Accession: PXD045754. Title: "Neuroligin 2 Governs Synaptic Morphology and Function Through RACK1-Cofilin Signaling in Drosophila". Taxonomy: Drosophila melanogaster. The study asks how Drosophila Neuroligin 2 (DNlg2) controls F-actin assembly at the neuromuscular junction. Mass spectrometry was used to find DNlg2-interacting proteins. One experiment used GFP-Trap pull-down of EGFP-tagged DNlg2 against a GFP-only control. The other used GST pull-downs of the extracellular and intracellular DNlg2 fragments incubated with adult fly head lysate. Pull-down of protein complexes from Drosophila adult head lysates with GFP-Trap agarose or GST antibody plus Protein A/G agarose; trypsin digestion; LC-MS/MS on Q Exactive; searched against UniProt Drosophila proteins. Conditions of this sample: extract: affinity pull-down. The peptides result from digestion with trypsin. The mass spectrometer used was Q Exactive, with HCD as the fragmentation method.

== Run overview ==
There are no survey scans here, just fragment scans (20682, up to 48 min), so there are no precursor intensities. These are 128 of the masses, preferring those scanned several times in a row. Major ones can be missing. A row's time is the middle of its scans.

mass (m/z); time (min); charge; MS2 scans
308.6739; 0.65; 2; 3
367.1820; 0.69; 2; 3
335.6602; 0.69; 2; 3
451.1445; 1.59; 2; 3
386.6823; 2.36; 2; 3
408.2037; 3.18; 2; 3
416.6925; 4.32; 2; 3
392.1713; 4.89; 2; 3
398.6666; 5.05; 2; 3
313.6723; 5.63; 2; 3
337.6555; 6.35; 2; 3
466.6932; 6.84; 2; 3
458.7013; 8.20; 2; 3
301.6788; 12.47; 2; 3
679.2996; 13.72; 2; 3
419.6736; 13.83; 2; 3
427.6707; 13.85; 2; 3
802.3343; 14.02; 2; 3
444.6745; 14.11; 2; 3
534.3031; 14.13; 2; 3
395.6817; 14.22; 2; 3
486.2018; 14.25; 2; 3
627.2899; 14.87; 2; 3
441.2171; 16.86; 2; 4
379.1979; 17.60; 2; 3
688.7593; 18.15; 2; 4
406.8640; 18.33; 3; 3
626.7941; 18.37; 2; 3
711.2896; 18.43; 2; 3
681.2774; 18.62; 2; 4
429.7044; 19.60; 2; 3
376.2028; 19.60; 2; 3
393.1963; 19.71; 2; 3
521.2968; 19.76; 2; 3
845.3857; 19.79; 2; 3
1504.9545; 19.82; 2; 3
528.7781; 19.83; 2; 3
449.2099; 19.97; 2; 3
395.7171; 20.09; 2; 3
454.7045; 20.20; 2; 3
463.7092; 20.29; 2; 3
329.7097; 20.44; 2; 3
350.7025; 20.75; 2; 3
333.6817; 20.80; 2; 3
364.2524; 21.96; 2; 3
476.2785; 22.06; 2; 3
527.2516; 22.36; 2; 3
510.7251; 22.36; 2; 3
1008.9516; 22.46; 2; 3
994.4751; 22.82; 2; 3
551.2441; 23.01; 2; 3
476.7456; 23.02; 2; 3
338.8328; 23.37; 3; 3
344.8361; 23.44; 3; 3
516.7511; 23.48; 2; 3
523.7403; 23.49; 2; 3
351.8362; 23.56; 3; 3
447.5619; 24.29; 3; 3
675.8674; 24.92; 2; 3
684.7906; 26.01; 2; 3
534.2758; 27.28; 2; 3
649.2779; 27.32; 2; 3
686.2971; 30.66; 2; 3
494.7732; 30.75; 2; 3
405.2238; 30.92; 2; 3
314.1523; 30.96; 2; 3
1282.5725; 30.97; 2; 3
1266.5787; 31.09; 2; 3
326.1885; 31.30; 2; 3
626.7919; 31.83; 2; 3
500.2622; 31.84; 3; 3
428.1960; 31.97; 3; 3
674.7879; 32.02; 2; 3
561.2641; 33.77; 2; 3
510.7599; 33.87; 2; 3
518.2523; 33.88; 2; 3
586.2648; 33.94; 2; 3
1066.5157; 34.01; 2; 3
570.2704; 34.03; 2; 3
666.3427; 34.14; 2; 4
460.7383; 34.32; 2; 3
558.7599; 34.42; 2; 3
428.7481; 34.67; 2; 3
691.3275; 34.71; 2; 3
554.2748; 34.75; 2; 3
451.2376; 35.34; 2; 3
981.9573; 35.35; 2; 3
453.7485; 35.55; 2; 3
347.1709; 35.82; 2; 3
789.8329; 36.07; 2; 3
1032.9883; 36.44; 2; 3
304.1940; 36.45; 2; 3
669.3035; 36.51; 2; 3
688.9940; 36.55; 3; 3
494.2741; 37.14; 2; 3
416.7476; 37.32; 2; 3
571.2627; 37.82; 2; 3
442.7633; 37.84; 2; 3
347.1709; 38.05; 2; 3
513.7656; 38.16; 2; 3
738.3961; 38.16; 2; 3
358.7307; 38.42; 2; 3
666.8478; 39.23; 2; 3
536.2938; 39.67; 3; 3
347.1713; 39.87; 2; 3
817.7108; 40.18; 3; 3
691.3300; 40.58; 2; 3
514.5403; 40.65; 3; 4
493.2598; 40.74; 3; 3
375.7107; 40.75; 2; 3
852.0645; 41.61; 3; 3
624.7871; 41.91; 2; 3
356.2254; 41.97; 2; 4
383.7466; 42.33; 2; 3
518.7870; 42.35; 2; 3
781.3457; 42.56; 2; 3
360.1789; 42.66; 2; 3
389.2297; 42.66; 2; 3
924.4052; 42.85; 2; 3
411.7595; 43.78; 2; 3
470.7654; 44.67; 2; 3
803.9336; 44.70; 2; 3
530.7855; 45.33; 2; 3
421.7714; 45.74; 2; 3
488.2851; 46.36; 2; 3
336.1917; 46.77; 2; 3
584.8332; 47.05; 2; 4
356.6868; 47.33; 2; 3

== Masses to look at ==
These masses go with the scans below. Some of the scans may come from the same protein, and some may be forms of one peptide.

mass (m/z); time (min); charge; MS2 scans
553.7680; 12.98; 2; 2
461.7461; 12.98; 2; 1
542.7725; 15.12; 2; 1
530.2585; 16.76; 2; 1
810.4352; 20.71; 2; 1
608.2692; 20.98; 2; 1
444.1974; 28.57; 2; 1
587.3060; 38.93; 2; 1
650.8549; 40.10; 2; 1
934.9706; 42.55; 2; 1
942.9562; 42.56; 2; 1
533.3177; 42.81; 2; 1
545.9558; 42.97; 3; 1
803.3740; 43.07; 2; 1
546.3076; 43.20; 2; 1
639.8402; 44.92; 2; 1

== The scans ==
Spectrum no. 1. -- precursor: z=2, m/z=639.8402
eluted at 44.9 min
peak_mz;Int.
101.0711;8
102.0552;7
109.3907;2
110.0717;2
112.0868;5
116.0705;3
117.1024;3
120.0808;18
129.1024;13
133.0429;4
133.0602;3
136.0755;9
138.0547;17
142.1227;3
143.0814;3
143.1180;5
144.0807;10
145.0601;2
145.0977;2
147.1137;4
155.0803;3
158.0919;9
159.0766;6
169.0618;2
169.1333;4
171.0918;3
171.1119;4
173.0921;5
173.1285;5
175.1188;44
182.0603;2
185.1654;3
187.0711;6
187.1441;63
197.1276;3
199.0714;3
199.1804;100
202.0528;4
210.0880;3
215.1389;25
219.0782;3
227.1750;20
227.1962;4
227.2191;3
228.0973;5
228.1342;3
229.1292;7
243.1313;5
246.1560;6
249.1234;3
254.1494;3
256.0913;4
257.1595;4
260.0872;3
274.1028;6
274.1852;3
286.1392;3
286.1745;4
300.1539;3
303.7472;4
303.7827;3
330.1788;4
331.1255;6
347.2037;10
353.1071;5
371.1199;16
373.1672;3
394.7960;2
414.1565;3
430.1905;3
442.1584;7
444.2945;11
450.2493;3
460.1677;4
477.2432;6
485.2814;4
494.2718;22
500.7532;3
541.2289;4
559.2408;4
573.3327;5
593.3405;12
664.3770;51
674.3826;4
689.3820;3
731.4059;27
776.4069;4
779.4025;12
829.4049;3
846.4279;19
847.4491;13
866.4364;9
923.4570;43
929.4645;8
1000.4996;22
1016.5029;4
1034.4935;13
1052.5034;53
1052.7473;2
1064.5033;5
Possible sequences:
#1 LIEGSDAVFTAR	firm, 99%
From: Titin (sls, Q9I7U4)
Interpreted peaks: 102.0552 E immonium, 112.0868 R-NH3 immonium, 120.0808 F immonium, 143.1180 int(AV-CO), 145.0601 int(GS), 145.0977 int(TA-CO), 155.0803 int(TA-H2O), 158.0919 y(1)-NH3, 159.0766 int(EG-CO), 169.0618 int(EG-H2O), 171.1119 int(AV), 173.0921 int(TA), 175.1188 y(1), 187.0711 int(EG), 199.1804 a(2), 227.1750 b(2), 229.1292 y(2)-NH3, 246.1560 y(2), 249.1234 int(FT), 256.0913 int(EGS-H2O), 260.0872 int(GSD), 274.1028 int(EGS), 286.1392 int(DAV), 300.1539 int(IEG), 330.1788 y(3)-NH3, 331.1255 int(GSDA), 347.2037 y(3), 477.2432 y(4)-NH3, 494.2718 y(4), 593.3405 y(5), 664.3770 y(6), 779.4025 y(7), 866.4364 y(8), 923.4570 y(9), 1034.4935 y(10)-H2O, 1052.5034 y(10)

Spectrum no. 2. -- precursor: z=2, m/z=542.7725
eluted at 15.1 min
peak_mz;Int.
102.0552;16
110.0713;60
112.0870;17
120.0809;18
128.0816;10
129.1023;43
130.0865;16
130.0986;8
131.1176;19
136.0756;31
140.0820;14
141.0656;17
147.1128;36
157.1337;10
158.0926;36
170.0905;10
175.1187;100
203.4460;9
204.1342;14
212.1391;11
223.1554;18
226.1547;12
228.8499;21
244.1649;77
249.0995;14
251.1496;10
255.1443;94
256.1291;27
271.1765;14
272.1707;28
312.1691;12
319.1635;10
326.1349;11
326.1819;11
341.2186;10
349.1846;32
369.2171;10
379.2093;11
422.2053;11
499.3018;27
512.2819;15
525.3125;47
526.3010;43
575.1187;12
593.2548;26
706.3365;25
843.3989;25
Possible sequences:
#1 IQHLEDSSR	firm, 98%
From: Titin (sls, Q9I7U4)
Interpreted peaks: 102.0552 E immonium, 110.0713 H immonium, 112.0870 R-NH3 immonium, 158.0926 y(1)-NH3, 175.1187 y(1), 349.1846 y(3), 379.2093 b(3), 422.2053 y(7)(2+), 593.2548 y(5), 706.3365 y(6), 843.3989 y(7)

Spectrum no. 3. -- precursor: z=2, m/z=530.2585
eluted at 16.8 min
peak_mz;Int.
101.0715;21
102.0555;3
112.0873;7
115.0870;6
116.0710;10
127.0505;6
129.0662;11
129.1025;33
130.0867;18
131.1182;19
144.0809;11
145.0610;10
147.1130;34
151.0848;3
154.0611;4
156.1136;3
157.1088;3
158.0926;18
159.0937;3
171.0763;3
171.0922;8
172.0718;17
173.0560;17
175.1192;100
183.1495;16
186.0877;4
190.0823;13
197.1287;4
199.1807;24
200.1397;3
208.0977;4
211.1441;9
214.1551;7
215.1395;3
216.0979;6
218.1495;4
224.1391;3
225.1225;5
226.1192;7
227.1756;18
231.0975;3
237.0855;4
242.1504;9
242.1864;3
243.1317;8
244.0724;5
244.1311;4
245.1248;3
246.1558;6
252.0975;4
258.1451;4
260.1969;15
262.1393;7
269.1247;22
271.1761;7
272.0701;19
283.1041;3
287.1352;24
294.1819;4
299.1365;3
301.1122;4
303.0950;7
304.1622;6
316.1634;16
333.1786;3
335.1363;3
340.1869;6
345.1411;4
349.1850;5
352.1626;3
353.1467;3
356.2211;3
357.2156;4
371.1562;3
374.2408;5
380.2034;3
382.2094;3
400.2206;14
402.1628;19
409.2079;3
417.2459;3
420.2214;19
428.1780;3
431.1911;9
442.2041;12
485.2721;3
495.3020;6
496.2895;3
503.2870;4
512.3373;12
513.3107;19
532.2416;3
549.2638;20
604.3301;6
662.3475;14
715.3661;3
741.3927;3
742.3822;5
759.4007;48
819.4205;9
Possible sequences:
#1 DGQPLEASSR	firm, 99%
From: Titin (sls, Q9I7U4)
Interpreted peaks: 101.0715 Q immonium, 102.0555 E immonium, 112.0873 R-NH3 immonium, 145.0610 a(2), 157.1088 y(1)-H2O, 158.0926 y(1)-NH3, 159.0937 y(1)-NH3+i, 173.0560 b(2), 175.1192 y(1), 245.1248 y(2)-NH3, 283.1041 b(3)-H2O, 301.1122 b(3), 340.1869 int(PLE), 349.1850 y(3), 380.2034 y(7)(2+), 420.2214 y(4), 532.2416 y(5)-NH3, 549.2638 y(5), 662.3475 y(6), 741.3927 y(7)-H2O, 759.4007 y(7)

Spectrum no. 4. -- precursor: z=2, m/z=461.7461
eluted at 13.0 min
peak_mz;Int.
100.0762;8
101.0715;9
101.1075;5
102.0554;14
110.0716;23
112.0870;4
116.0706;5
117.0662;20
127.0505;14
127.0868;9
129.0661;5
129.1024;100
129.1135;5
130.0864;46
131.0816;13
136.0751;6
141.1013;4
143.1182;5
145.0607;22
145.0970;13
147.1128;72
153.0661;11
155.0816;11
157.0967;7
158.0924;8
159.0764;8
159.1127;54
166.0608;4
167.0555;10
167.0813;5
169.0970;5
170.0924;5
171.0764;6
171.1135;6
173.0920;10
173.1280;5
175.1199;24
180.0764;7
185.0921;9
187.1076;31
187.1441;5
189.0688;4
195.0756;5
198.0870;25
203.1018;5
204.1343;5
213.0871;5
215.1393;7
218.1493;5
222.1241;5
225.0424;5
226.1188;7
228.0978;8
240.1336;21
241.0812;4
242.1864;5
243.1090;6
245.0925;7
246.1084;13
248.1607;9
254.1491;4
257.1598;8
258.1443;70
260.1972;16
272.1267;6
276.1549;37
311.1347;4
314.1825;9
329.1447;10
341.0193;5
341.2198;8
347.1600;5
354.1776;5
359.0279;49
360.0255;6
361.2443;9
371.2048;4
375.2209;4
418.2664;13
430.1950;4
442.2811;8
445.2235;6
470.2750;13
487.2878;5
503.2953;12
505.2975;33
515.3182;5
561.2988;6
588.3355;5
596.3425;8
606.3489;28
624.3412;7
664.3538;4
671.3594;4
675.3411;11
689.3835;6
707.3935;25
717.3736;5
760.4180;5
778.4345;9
Possible sequences:
#1 GSATTSGTLK	firm, 99%
From: Titin (sls, Q9I7U4)
Interpreted peaks: 101.1075 K immonium, 117.0662 a(2), 127.0505 b(2)-H2O, 129.1024 y(1)-H2O, 130.0864 y(1)-NH3, 145.0607 b(2), 147.1128 y(1), 198.0870 b(3)-H2O, 228.0978 int(TSG-H2O), 242.1864 y(2)-H2O, 246.1084 int(TSG), 260.1972 y(2), 361.2443 y(3), 418.2664 y(4), 487.2878 y(5)-H2O, 505.2975 y(5), 588.3355 y(6)-H2O, 606.3489 y(6), 689.3835 y(7)-H2O, 707.3935 y(7), 760.4180 y(8)-H2O, 778.4345 y(8)

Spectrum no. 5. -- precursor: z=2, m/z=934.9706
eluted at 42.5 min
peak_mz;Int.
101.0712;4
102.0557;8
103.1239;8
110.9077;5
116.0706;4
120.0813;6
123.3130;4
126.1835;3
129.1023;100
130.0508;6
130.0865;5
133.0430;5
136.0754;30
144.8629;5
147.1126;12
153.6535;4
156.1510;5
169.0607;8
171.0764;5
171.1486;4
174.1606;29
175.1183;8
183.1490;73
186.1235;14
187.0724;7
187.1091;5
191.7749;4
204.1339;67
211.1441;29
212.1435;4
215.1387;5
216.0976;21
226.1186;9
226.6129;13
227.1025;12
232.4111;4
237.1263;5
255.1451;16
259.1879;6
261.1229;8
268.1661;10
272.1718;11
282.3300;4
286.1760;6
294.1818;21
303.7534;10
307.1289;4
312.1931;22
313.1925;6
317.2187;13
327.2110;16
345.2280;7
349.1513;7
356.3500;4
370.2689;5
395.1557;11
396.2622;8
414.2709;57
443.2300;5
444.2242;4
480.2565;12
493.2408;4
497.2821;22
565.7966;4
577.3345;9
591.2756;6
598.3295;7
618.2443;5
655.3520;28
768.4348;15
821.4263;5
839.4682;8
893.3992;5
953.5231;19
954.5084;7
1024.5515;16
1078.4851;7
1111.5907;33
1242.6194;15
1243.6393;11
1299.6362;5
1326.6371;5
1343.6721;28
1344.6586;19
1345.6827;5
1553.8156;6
Possible sequences:
#1 EGEPITMSANAIGTPQPR	good, 90%
From: Titin (sls, Q9I7U4)
Interpreted peaks: 101.0712 Q immonium, 102.0557 a(1), 169.0607 b(2)-H2O, 175.1183 y(1), 187.0724 b(2), 255.1451 y(2)-NH3, 272.1718 y(2), 294.1818 int(PIT-H2O), 312.1931 int(PIT), 395.1557 b(4)-H2O, 443.2300 int(PITM), 480.2565 y(4)-NH3, 497.2821 y(4), 598.3295 y(5), 655.3520 y(6), 768.4348 y(7), 839.4682 y(8), 953.5231 y(9), 1024.5515 y(10), 1111.5907 y(11), 1242.6194 y(12), 1326.6371 y(13)-NH3, 1343.6721 y(13), 1553.8156 y(15)

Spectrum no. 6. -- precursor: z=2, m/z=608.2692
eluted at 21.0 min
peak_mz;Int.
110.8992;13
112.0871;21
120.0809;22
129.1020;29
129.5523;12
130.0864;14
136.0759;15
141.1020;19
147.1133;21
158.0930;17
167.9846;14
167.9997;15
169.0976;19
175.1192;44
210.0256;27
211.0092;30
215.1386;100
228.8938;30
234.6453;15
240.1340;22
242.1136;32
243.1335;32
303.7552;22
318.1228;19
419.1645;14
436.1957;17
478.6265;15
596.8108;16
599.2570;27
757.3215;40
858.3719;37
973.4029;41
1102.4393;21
Possible sequences:
#1 IEDTGTYTC[Carbamidomethyl]R	firm, 99%
From: Titin (sls, Q9I7U4)
Interpreted peaks: 112.0871 R-NH3 immonium, 136.0759 Y immonium, 158.0930 y(1)-NH3, 175.1192 y(1), 215.1386 a(2), 243.1335 b(2), 318.1228 y(2)-NH3, 419.1645 y(3)-NH3, 436.1957 y(3), 599.2570 y(4), 757.3215 y(6), 858.3719 y(7), 973.4029 y(8), 1102.4393 y(9)

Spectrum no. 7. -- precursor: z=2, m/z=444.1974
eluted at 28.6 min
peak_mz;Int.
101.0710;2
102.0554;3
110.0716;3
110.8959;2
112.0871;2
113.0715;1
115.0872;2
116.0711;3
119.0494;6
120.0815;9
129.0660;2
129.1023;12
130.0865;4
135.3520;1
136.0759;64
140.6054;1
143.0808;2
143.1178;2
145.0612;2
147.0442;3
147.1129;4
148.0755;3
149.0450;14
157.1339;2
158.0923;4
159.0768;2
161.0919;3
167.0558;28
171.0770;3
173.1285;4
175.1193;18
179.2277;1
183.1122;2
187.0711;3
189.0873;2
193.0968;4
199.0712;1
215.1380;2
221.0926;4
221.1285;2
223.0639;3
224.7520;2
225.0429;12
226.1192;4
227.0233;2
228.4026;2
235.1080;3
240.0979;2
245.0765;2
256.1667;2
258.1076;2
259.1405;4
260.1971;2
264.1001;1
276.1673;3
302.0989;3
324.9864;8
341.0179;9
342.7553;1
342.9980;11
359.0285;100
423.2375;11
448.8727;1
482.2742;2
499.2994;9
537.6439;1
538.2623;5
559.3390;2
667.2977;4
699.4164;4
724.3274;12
Possible sequences:
#1 YGEDFTR	firm, 99%
From: Titin (sls, Q9I7U4)
Interpreted peaks: 102.0554 E immonium, 112.0871 R-NH3 immonium, 120.0815 F immonium, 136.0759 Y immonium, 158.0923 y(1)-NH3, 175.1193 y(1), 193.0968 a(2), 221.0926 b(2), 259.1405 y(2)-NH3, 276.1673 y(2), 302.0989 int(GED), 423.2375 y(3), 538.2623 y(4), 724.3274 y(6)

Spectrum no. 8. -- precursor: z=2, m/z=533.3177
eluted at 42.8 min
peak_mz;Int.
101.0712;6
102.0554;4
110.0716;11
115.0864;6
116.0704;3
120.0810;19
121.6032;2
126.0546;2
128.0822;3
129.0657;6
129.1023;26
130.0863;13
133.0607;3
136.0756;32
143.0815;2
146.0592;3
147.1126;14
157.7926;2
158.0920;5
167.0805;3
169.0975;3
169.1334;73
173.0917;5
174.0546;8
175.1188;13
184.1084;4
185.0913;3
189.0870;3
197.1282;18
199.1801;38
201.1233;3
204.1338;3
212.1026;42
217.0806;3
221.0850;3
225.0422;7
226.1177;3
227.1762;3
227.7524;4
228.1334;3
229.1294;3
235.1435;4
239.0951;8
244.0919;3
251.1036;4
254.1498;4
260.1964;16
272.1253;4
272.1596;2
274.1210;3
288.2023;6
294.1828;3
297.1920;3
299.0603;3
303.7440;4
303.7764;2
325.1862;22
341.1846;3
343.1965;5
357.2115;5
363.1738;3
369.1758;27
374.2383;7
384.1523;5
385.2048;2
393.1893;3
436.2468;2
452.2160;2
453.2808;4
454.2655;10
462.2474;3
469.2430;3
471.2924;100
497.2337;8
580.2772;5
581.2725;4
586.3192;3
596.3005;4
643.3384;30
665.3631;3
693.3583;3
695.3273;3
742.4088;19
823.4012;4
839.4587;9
Possible sequences:
#1 LIPVGDPNLK	firm, 99%
From: Titin (sls, Q9I7U4)
Interpreted peaks: 129.1023 y(1)-H2O, 130.0863 y(1)-NH3, 147.1126 y(1), 199.1801 a(2), 227.1762 b(2), 254.1498 int(PVG), 260.1964 y(2), 272.1253 int(VGD), 325.1862 int(PNL), 357.2115 y(3)-NH3, 369.1758 int(PVGD), 374.2383 y(3), 384.1523 int(GDPN), 453.2808 y(4)-H2O, 454.2655 y(4)-NH3, 471.2924 y(4), 586.3192 y(5), 643.3384 y(6), 742.4088 y(7), 839.4587 y(8)

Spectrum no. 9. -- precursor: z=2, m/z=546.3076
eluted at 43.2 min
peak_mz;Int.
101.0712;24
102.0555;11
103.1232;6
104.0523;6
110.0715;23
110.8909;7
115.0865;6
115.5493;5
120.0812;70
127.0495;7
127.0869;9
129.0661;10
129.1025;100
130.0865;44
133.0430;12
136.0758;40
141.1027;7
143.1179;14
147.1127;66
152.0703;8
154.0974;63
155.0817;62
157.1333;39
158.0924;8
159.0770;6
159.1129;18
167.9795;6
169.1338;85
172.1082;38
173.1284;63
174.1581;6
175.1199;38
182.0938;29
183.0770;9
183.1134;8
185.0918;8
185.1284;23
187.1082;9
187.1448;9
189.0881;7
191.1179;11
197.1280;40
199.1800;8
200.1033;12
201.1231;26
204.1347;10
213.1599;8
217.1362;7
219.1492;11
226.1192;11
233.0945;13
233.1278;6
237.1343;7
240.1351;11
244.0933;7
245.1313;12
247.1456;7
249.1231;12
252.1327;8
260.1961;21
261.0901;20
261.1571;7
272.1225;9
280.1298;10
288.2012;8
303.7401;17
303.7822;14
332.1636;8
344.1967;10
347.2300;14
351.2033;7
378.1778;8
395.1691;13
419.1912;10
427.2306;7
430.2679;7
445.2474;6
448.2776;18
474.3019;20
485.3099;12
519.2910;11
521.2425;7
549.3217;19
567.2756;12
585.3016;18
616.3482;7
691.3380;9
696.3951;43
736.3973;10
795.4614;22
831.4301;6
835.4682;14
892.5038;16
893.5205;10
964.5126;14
Possible sequences:
#1 QAPVFTTSLK	firm, 99%
From: Titin (sls, Q9I7U4)
Interpreted peaks: 101.0712 a(1), 120.0812 F immonium, 129.1025 y(1)-H2O, 130.0865 y(1)-NH3, 147.1127 y(1), 172.1082 a(2), 182.0938 b(2)-H2O, 183.0770 b(2)-NH3, 200.1033 b(2), 260.1961 y(2), 280.1298 b(3)-NH3, 344.1967 int(PVF), 347.2300 y(3), 430.2679 y(4)-H2O, 445.2474 int(PVFT), 448.2776 y(4), 549.3217 y(5), 696.3951 y(6), 795.4614 y(7), 892.5038 y(8)

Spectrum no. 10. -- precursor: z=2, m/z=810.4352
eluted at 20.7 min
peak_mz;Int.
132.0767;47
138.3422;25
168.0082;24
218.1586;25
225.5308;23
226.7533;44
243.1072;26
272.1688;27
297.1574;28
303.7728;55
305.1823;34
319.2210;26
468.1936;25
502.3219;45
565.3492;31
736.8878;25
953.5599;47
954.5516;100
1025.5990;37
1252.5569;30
Possible sequences:
#1 NQGPAQAPQISQKPR	tentative, 60%
From: Titin (sls, Q9I7U4), if the peptide is right
Interpreted peaks: 243.1072 b(2), 272.1688 y(2), 953.5599 y(8)

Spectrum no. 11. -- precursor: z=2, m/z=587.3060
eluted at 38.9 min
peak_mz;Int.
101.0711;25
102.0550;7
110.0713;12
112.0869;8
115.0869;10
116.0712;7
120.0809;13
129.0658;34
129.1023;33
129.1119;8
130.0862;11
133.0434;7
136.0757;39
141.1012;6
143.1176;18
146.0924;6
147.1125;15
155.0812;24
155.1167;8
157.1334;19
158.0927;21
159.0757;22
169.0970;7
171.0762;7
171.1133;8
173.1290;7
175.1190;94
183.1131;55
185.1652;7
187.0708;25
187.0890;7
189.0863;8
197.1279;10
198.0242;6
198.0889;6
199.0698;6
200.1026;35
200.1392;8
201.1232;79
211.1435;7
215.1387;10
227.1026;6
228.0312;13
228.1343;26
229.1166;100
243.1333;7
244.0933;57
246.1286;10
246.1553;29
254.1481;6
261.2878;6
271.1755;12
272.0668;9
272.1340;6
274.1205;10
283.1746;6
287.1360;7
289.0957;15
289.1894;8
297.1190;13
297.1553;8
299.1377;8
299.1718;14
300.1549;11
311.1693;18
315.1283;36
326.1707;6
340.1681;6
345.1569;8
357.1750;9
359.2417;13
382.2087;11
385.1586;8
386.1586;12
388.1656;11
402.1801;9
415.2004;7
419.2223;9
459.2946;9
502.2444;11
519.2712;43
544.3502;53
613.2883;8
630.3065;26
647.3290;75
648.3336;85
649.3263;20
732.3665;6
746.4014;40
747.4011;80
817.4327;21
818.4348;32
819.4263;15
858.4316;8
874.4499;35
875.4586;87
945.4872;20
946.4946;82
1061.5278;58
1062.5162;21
Possible sequences:
#1 LDAGAVQC[Carbamidomethyl]LAR	firm, 99%
From: Titin (sls, Q9I7U4)
Interpreted peaks: 101.0711 Q immonium, 112.0869 R-NH3 immonium, 129.1119 R immonium, 133.0434 C(cam) immonium, 158.0927 y(1)-NH3, 175.1190 y(1), 200.1026 int(AGA), 201.1232 a(2), 228.1343 int(GAV), 229.1166 b(2), 244.0933 int(DAG), 246.1553 y(2), 299.1718 int(AVQ), 300.1549 b(3), 315.1283 int(DAGA), 345.1569 int(C[Carbamidomethyl]LA), 357.1750 b(4), 359.2417 y(3), 388.1656 int(VQC[Carbamidomethyl]), 402.1801 int(QC[Carbamidomethyl]L), 502.2444 y(4)-NH3, 519.2712 y(4), 630.3065 y(5)-NH3, 647.3290 y(5), 746.4014 y(6), 817.4327 y(7), 874.4499 y(8), 945.4872 y(9)

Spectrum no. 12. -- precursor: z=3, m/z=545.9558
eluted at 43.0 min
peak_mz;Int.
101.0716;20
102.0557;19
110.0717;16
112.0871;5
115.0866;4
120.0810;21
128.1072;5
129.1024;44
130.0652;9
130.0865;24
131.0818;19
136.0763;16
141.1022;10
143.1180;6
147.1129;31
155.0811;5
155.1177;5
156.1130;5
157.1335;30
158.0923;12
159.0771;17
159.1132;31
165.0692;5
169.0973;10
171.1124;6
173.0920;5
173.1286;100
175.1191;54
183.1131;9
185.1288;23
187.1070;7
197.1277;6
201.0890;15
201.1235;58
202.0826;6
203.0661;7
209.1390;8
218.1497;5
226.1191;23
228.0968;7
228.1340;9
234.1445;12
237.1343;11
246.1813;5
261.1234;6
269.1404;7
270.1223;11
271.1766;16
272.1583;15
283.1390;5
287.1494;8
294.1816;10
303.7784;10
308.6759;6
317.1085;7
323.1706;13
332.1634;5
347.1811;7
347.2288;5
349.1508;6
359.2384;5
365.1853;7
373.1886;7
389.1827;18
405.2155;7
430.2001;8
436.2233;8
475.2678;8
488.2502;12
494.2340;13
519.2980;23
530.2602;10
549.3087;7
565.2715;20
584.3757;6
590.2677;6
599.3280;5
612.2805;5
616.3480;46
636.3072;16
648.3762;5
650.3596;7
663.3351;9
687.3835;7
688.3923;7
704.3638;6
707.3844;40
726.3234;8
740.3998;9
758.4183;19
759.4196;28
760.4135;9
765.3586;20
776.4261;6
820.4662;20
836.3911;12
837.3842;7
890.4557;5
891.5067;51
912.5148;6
Possible sequences:
#1 HVQEAAEAIAPPQFK	firm, 99%
From: Titin (sls, Q9I7U4)
Interpreted peaks: 101.0716 Q immonium, 102.0557 E immonium, 110.0717 H immonium, 120.0810 F immonium, 129.1024 y(1)-H2O, 130.0865 y(1)-NH3, 147.1129 y(1), 209.1390 a(2), 237.1343 b(2), 283.1390 b(5)(2+), 294.1816 y(2), 308.6759 y(5)(2+), 323.1706 int(PPQ), 347.1811 b(3)-H2O, 373.1886 int(PQF), 405.2155 y(3)-NH3, 494.2340 b(4), 519.2980 y(4), 565.2715 b(5), 599.3280 y(5)-NH3, 616.3480 y(5), 636.3072 b(6), 663.3351 b(13)-NH3(2+), 687.3835 y(6), 765.3586 b(7), 836.3911 b(8)

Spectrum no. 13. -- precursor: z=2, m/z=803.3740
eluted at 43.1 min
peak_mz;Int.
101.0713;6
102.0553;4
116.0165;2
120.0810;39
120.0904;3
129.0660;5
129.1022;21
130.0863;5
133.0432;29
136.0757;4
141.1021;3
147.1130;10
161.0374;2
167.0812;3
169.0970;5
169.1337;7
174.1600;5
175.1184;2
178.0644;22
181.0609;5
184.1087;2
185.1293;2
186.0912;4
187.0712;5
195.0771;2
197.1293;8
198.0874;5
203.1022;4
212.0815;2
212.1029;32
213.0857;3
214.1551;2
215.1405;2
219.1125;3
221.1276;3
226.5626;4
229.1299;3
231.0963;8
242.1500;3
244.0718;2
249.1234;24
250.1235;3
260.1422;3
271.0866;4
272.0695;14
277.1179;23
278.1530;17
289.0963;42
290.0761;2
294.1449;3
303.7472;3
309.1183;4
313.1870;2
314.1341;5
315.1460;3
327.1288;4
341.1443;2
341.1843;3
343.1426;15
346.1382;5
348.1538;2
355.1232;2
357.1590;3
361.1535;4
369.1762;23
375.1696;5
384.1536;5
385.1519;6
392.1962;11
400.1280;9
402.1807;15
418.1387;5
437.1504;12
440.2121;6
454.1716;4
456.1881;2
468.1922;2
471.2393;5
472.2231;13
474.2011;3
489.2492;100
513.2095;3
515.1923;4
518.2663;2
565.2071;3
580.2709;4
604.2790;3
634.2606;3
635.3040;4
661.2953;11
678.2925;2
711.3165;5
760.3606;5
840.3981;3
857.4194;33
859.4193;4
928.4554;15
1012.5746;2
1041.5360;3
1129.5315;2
Possible sequences:
#1 FEC[Carbamidomethyl]QLAPVGDPNMK	firm, 99%
From: Titin (sls, Q9I7U4)
Interpreted peaks: 101.0713 Q immonium, 102.0553 E immonium, 120.0810 F immonium, 129.1022 y(1)-H2O, 130.0863 y(1)-NH3, 133.0432 C(cam) immonium, 141.1021 int(AP-CO), 147.1130 y(1), 169.0970 int(AP), 169.1337 int(PV-CO), 184.1087 int(PN-CO), 185.1293 int(LA), 197.1293 int(PV), 212.1029 int(PN), 213.0857 int(DP), 214.1551 int(QL-CO), 242.1500 int(QL), 249.1234 a(2), 260.1422 y(2)-H2O, 277.1179 b(2), 278.1530 y(2), 289.0963 int(C[Carbamidomethyl]Q), 313.1870 int(QLA), 327.1288 int(DPN), 343.1426 int(PNM), 369.1762 int(PVGD), 375.1696 y(3)-NH3, 384.1536 int(GDPN), 392.1962 y(3), 400.1280 int(EC[Carbamidomethyl]Q-H2O), 402.1807 int(C[Carbamidomethyl]QL), 418.1387 int(EC[Carbamidomethyl]Q), 437.1504 b(3), 471.2393 y(4)-H2O, 472.2231 y(4)-NH3, 489.2492 y(4), 565.2071 b(4), 580.2709 int(PVGDPN), 604.2790 y(5), 661.2953 y(6), 678.2925 b(5), 760.3606 y(7), 840.3981 y(8)-NH3, 857.4194 y(8), 928.4554 y(9), 1041.5360 y(10)

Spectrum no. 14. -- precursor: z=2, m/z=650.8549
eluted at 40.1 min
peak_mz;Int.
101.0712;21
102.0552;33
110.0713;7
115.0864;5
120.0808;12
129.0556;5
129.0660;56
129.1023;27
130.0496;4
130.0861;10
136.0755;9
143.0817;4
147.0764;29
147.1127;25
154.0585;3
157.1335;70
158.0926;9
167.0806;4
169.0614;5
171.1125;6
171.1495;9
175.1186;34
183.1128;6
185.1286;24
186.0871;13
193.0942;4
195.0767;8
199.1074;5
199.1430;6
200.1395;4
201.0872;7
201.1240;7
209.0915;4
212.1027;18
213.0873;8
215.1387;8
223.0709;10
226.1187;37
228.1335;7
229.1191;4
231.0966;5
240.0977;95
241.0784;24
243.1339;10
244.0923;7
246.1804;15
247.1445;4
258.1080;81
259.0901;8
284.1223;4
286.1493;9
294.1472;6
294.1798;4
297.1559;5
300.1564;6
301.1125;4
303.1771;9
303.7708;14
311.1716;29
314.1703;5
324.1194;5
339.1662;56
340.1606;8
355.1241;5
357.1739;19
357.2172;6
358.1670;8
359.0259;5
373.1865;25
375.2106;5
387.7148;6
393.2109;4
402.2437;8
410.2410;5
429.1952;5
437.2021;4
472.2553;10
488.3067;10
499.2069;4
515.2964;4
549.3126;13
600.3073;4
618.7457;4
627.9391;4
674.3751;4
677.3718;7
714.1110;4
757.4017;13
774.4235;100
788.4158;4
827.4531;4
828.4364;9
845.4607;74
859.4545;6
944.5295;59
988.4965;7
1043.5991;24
Possible sequences:
#1 EQVVAPQFVQR	firm, 99%
From: Titin (sls, Q9I7U4)
Interpreted peaks: 101.0712 Q immonium, 102.0552 a(1), 120.0808 F immonium, 158.0926 y(1)-NH3, 171.1125 int(VA), 171.1495 int(VV-CO), 175.1186 y(1), 199.1430 int(VV), 200.1395 int(QV-CO), 226.1187 int(PQ), 228.1335 int(QV), 240.0977 b(2)-H2O, 241.0784 b(2)-NH3, 247.1445 int(FV), 258.1080 b(2), 286.1493 y(2)-NH3, 297.1559 int(APQ), 303.1771 y(2), 339.1662 b(3)-H2O, 357.1739 b(3), 373.1865 int(PQF), 387.7148 y(6)(2+), 402.2437 y(3), 472.2553 int(PQFV), 549.3126 y(4), 677.3718 y(5), 757.4017 y(6)-NH3, 774.4235 y(6), 828.4364 y(7)-NH3, 845.4607 y(7), 944.5295 y(8), 1043.5991 y(9)

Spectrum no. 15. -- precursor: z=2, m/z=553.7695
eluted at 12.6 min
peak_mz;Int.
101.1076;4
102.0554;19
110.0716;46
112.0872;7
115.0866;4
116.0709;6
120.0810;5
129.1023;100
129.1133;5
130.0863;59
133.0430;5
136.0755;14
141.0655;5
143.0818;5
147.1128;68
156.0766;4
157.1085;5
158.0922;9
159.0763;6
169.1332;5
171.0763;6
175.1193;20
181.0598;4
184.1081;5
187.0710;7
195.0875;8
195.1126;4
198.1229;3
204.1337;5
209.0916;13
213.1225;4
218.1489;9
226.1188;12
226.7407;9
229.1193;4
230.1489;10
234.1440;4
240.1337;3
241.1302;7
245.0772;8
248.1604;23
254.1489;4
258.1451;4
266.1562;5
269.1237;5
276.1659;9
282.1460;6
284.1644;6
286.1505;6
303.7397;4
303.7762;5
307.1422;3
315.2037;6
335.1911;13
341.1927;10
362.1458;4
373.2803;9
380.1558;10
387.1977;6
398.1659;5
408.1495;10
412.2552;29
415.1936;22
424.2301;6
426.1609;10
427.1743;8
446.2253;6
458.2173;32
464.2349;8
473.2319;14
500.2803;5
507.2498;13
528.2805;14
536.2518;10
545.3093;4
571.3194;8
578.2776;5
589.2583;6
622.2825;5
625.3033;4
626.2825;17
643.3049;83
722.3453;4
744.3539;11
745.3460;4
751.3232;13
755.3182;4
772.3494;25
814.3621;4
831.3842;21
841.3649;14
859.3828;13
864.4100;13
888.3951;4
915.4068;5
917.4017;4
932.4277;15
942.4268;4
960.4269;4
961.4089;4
Possible sequences:
#1 REEIDESTK	firm, 99%
From: Titin (sls, Q9I7U4)
Interpreted peaks: 101.1076 K immonium, 102.0554 E immonium, 112.0872 R-NH3 immonium, 129.1023 y(1)-H2O, 129.1133 a(1), 130.0863 y(1)-NH3, 147.1128 y(1), 230.1489 y(2)-H2O, 248.1604 y(2), 269.1237 b(2)-NH3, 286.1505 b(2), 335.1911 y(3), 387.1977 a(3), 398.1659 b(3)-NH3, 415.1936 b(3), 446.2253 y(4)-H2O, 464.2349 y(4), 500.2803 a(4), 528.2805 b(4), 626.2825 b(5)-NH3, 643.3049 b(5), 744.3539 a(6), 755.3182 b(6)-NH3, 772.3494 b(6), 831.3842 a(7), 841.3649 b(7)-H2O, 859.3828 b(7), 932.4277 y(8)-H2O, 960.4269 b(8)

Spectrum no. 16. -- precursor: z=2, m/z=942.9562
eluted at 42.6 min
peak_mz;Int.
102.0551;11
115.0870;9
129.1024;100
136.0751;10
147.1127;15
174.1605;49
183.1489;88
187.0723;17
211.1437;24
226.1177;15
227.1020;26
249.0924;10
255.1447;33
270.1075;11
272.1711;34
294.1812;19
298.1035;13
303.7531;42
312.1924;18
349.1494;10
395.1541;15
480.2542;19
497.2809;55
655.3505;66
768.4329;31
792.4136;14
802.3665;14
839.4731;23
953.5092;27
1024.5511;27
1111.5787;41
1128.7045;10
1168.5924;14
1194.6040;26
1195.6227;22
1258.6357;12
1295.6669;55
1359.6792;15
Relative to scan 5, the neutral mass is about 15.97 Da heavier. Shared peaks include that scan's y(2), y(4), y(6), y(7), y(8), y(9), y(10) and y(11).
Possible sequences:
#1 EGEPITM[Oxidation]SANAIGTPQPR	firm, 99%
From: Titin (sls, Q9I7U4)
Interpreted peaks: 102.0551 a(1), 183.1489 int(PI-CO), 187.0723 b(2), 211.1437 int(PI), 226.1177 int(PQ), 227.1020 int(EP), 255.1447 y(2)-NH3, 272.1711 y(2), 294.1812 int(PIT-H2O), 298.1035 b(3)-H2O, 312.1924 int(PIT), 395.1541 b(4)-H2O, 480.2542 y(4)-NH3, 497.2809 y(4), 655.3505 y(6), 768.4329 y(7), 839.4731 y(8), 953.5092 y(9), 1024.5511 y(10), 1111.5787 y(11), 1258.6357 y(12), 1295.6669 y(13)-CH4SO, 1359.6792 y(13)

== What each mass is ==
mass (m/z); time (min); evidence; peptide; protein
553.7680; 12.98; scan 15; REEIDESTK; sls
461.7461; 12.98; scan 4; GSATTSGTLK; sls
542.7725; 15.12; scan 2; IQHLEDSSR; sls
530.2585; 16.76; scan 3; DGQPLEASSR; sls
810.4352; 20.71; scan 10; NQGPAQAPQISQKPR (uncertain); sls, if the peptide is right
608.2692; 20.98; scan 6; IEDTGTYTC[Carbamidomethyl]R; sls
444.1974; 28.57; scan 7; YGEDFTR; sls
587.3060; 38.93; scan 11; LDAGAVQC[Carbamidomethyl]LAR; sls
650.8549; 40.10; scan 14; EQVVAPQFVQR; sls
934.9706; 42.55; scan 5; EGEPITMSANAIGTPQPR; sls
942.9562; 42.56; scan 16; EGEPITM[Oxidation]SANAIGTPQPR; sls
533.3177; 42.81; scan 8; LIPVGDPNLK; sls
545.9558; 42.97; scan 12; HVQEAAEAIAPPQFK; sls
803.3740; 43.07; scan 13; FEC[Carbamidomethyl]QLAPVGDPNMK; sls
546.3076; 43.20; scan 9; QAPVFTTSLK; sls
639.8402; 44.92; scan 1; LIEGSDAVFTAR; sls

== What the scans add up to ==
- Scans 1, 2, 3, 4, 5, 6, 7, 8, 9, 11, 12, 13, 14, 15 and 16: 14 peptides of Titin (sls, Q9I7U4). These scans cover residues 266-277, 438-448, 466-476, 484-501, 879-893, 929-938, 1001-1009, 1547-1565, 2380-2389, 2835-2844, 3096-3105, 3211-3217 and 3974-3987 of its 18141 residues. Scan 10 may belong here too.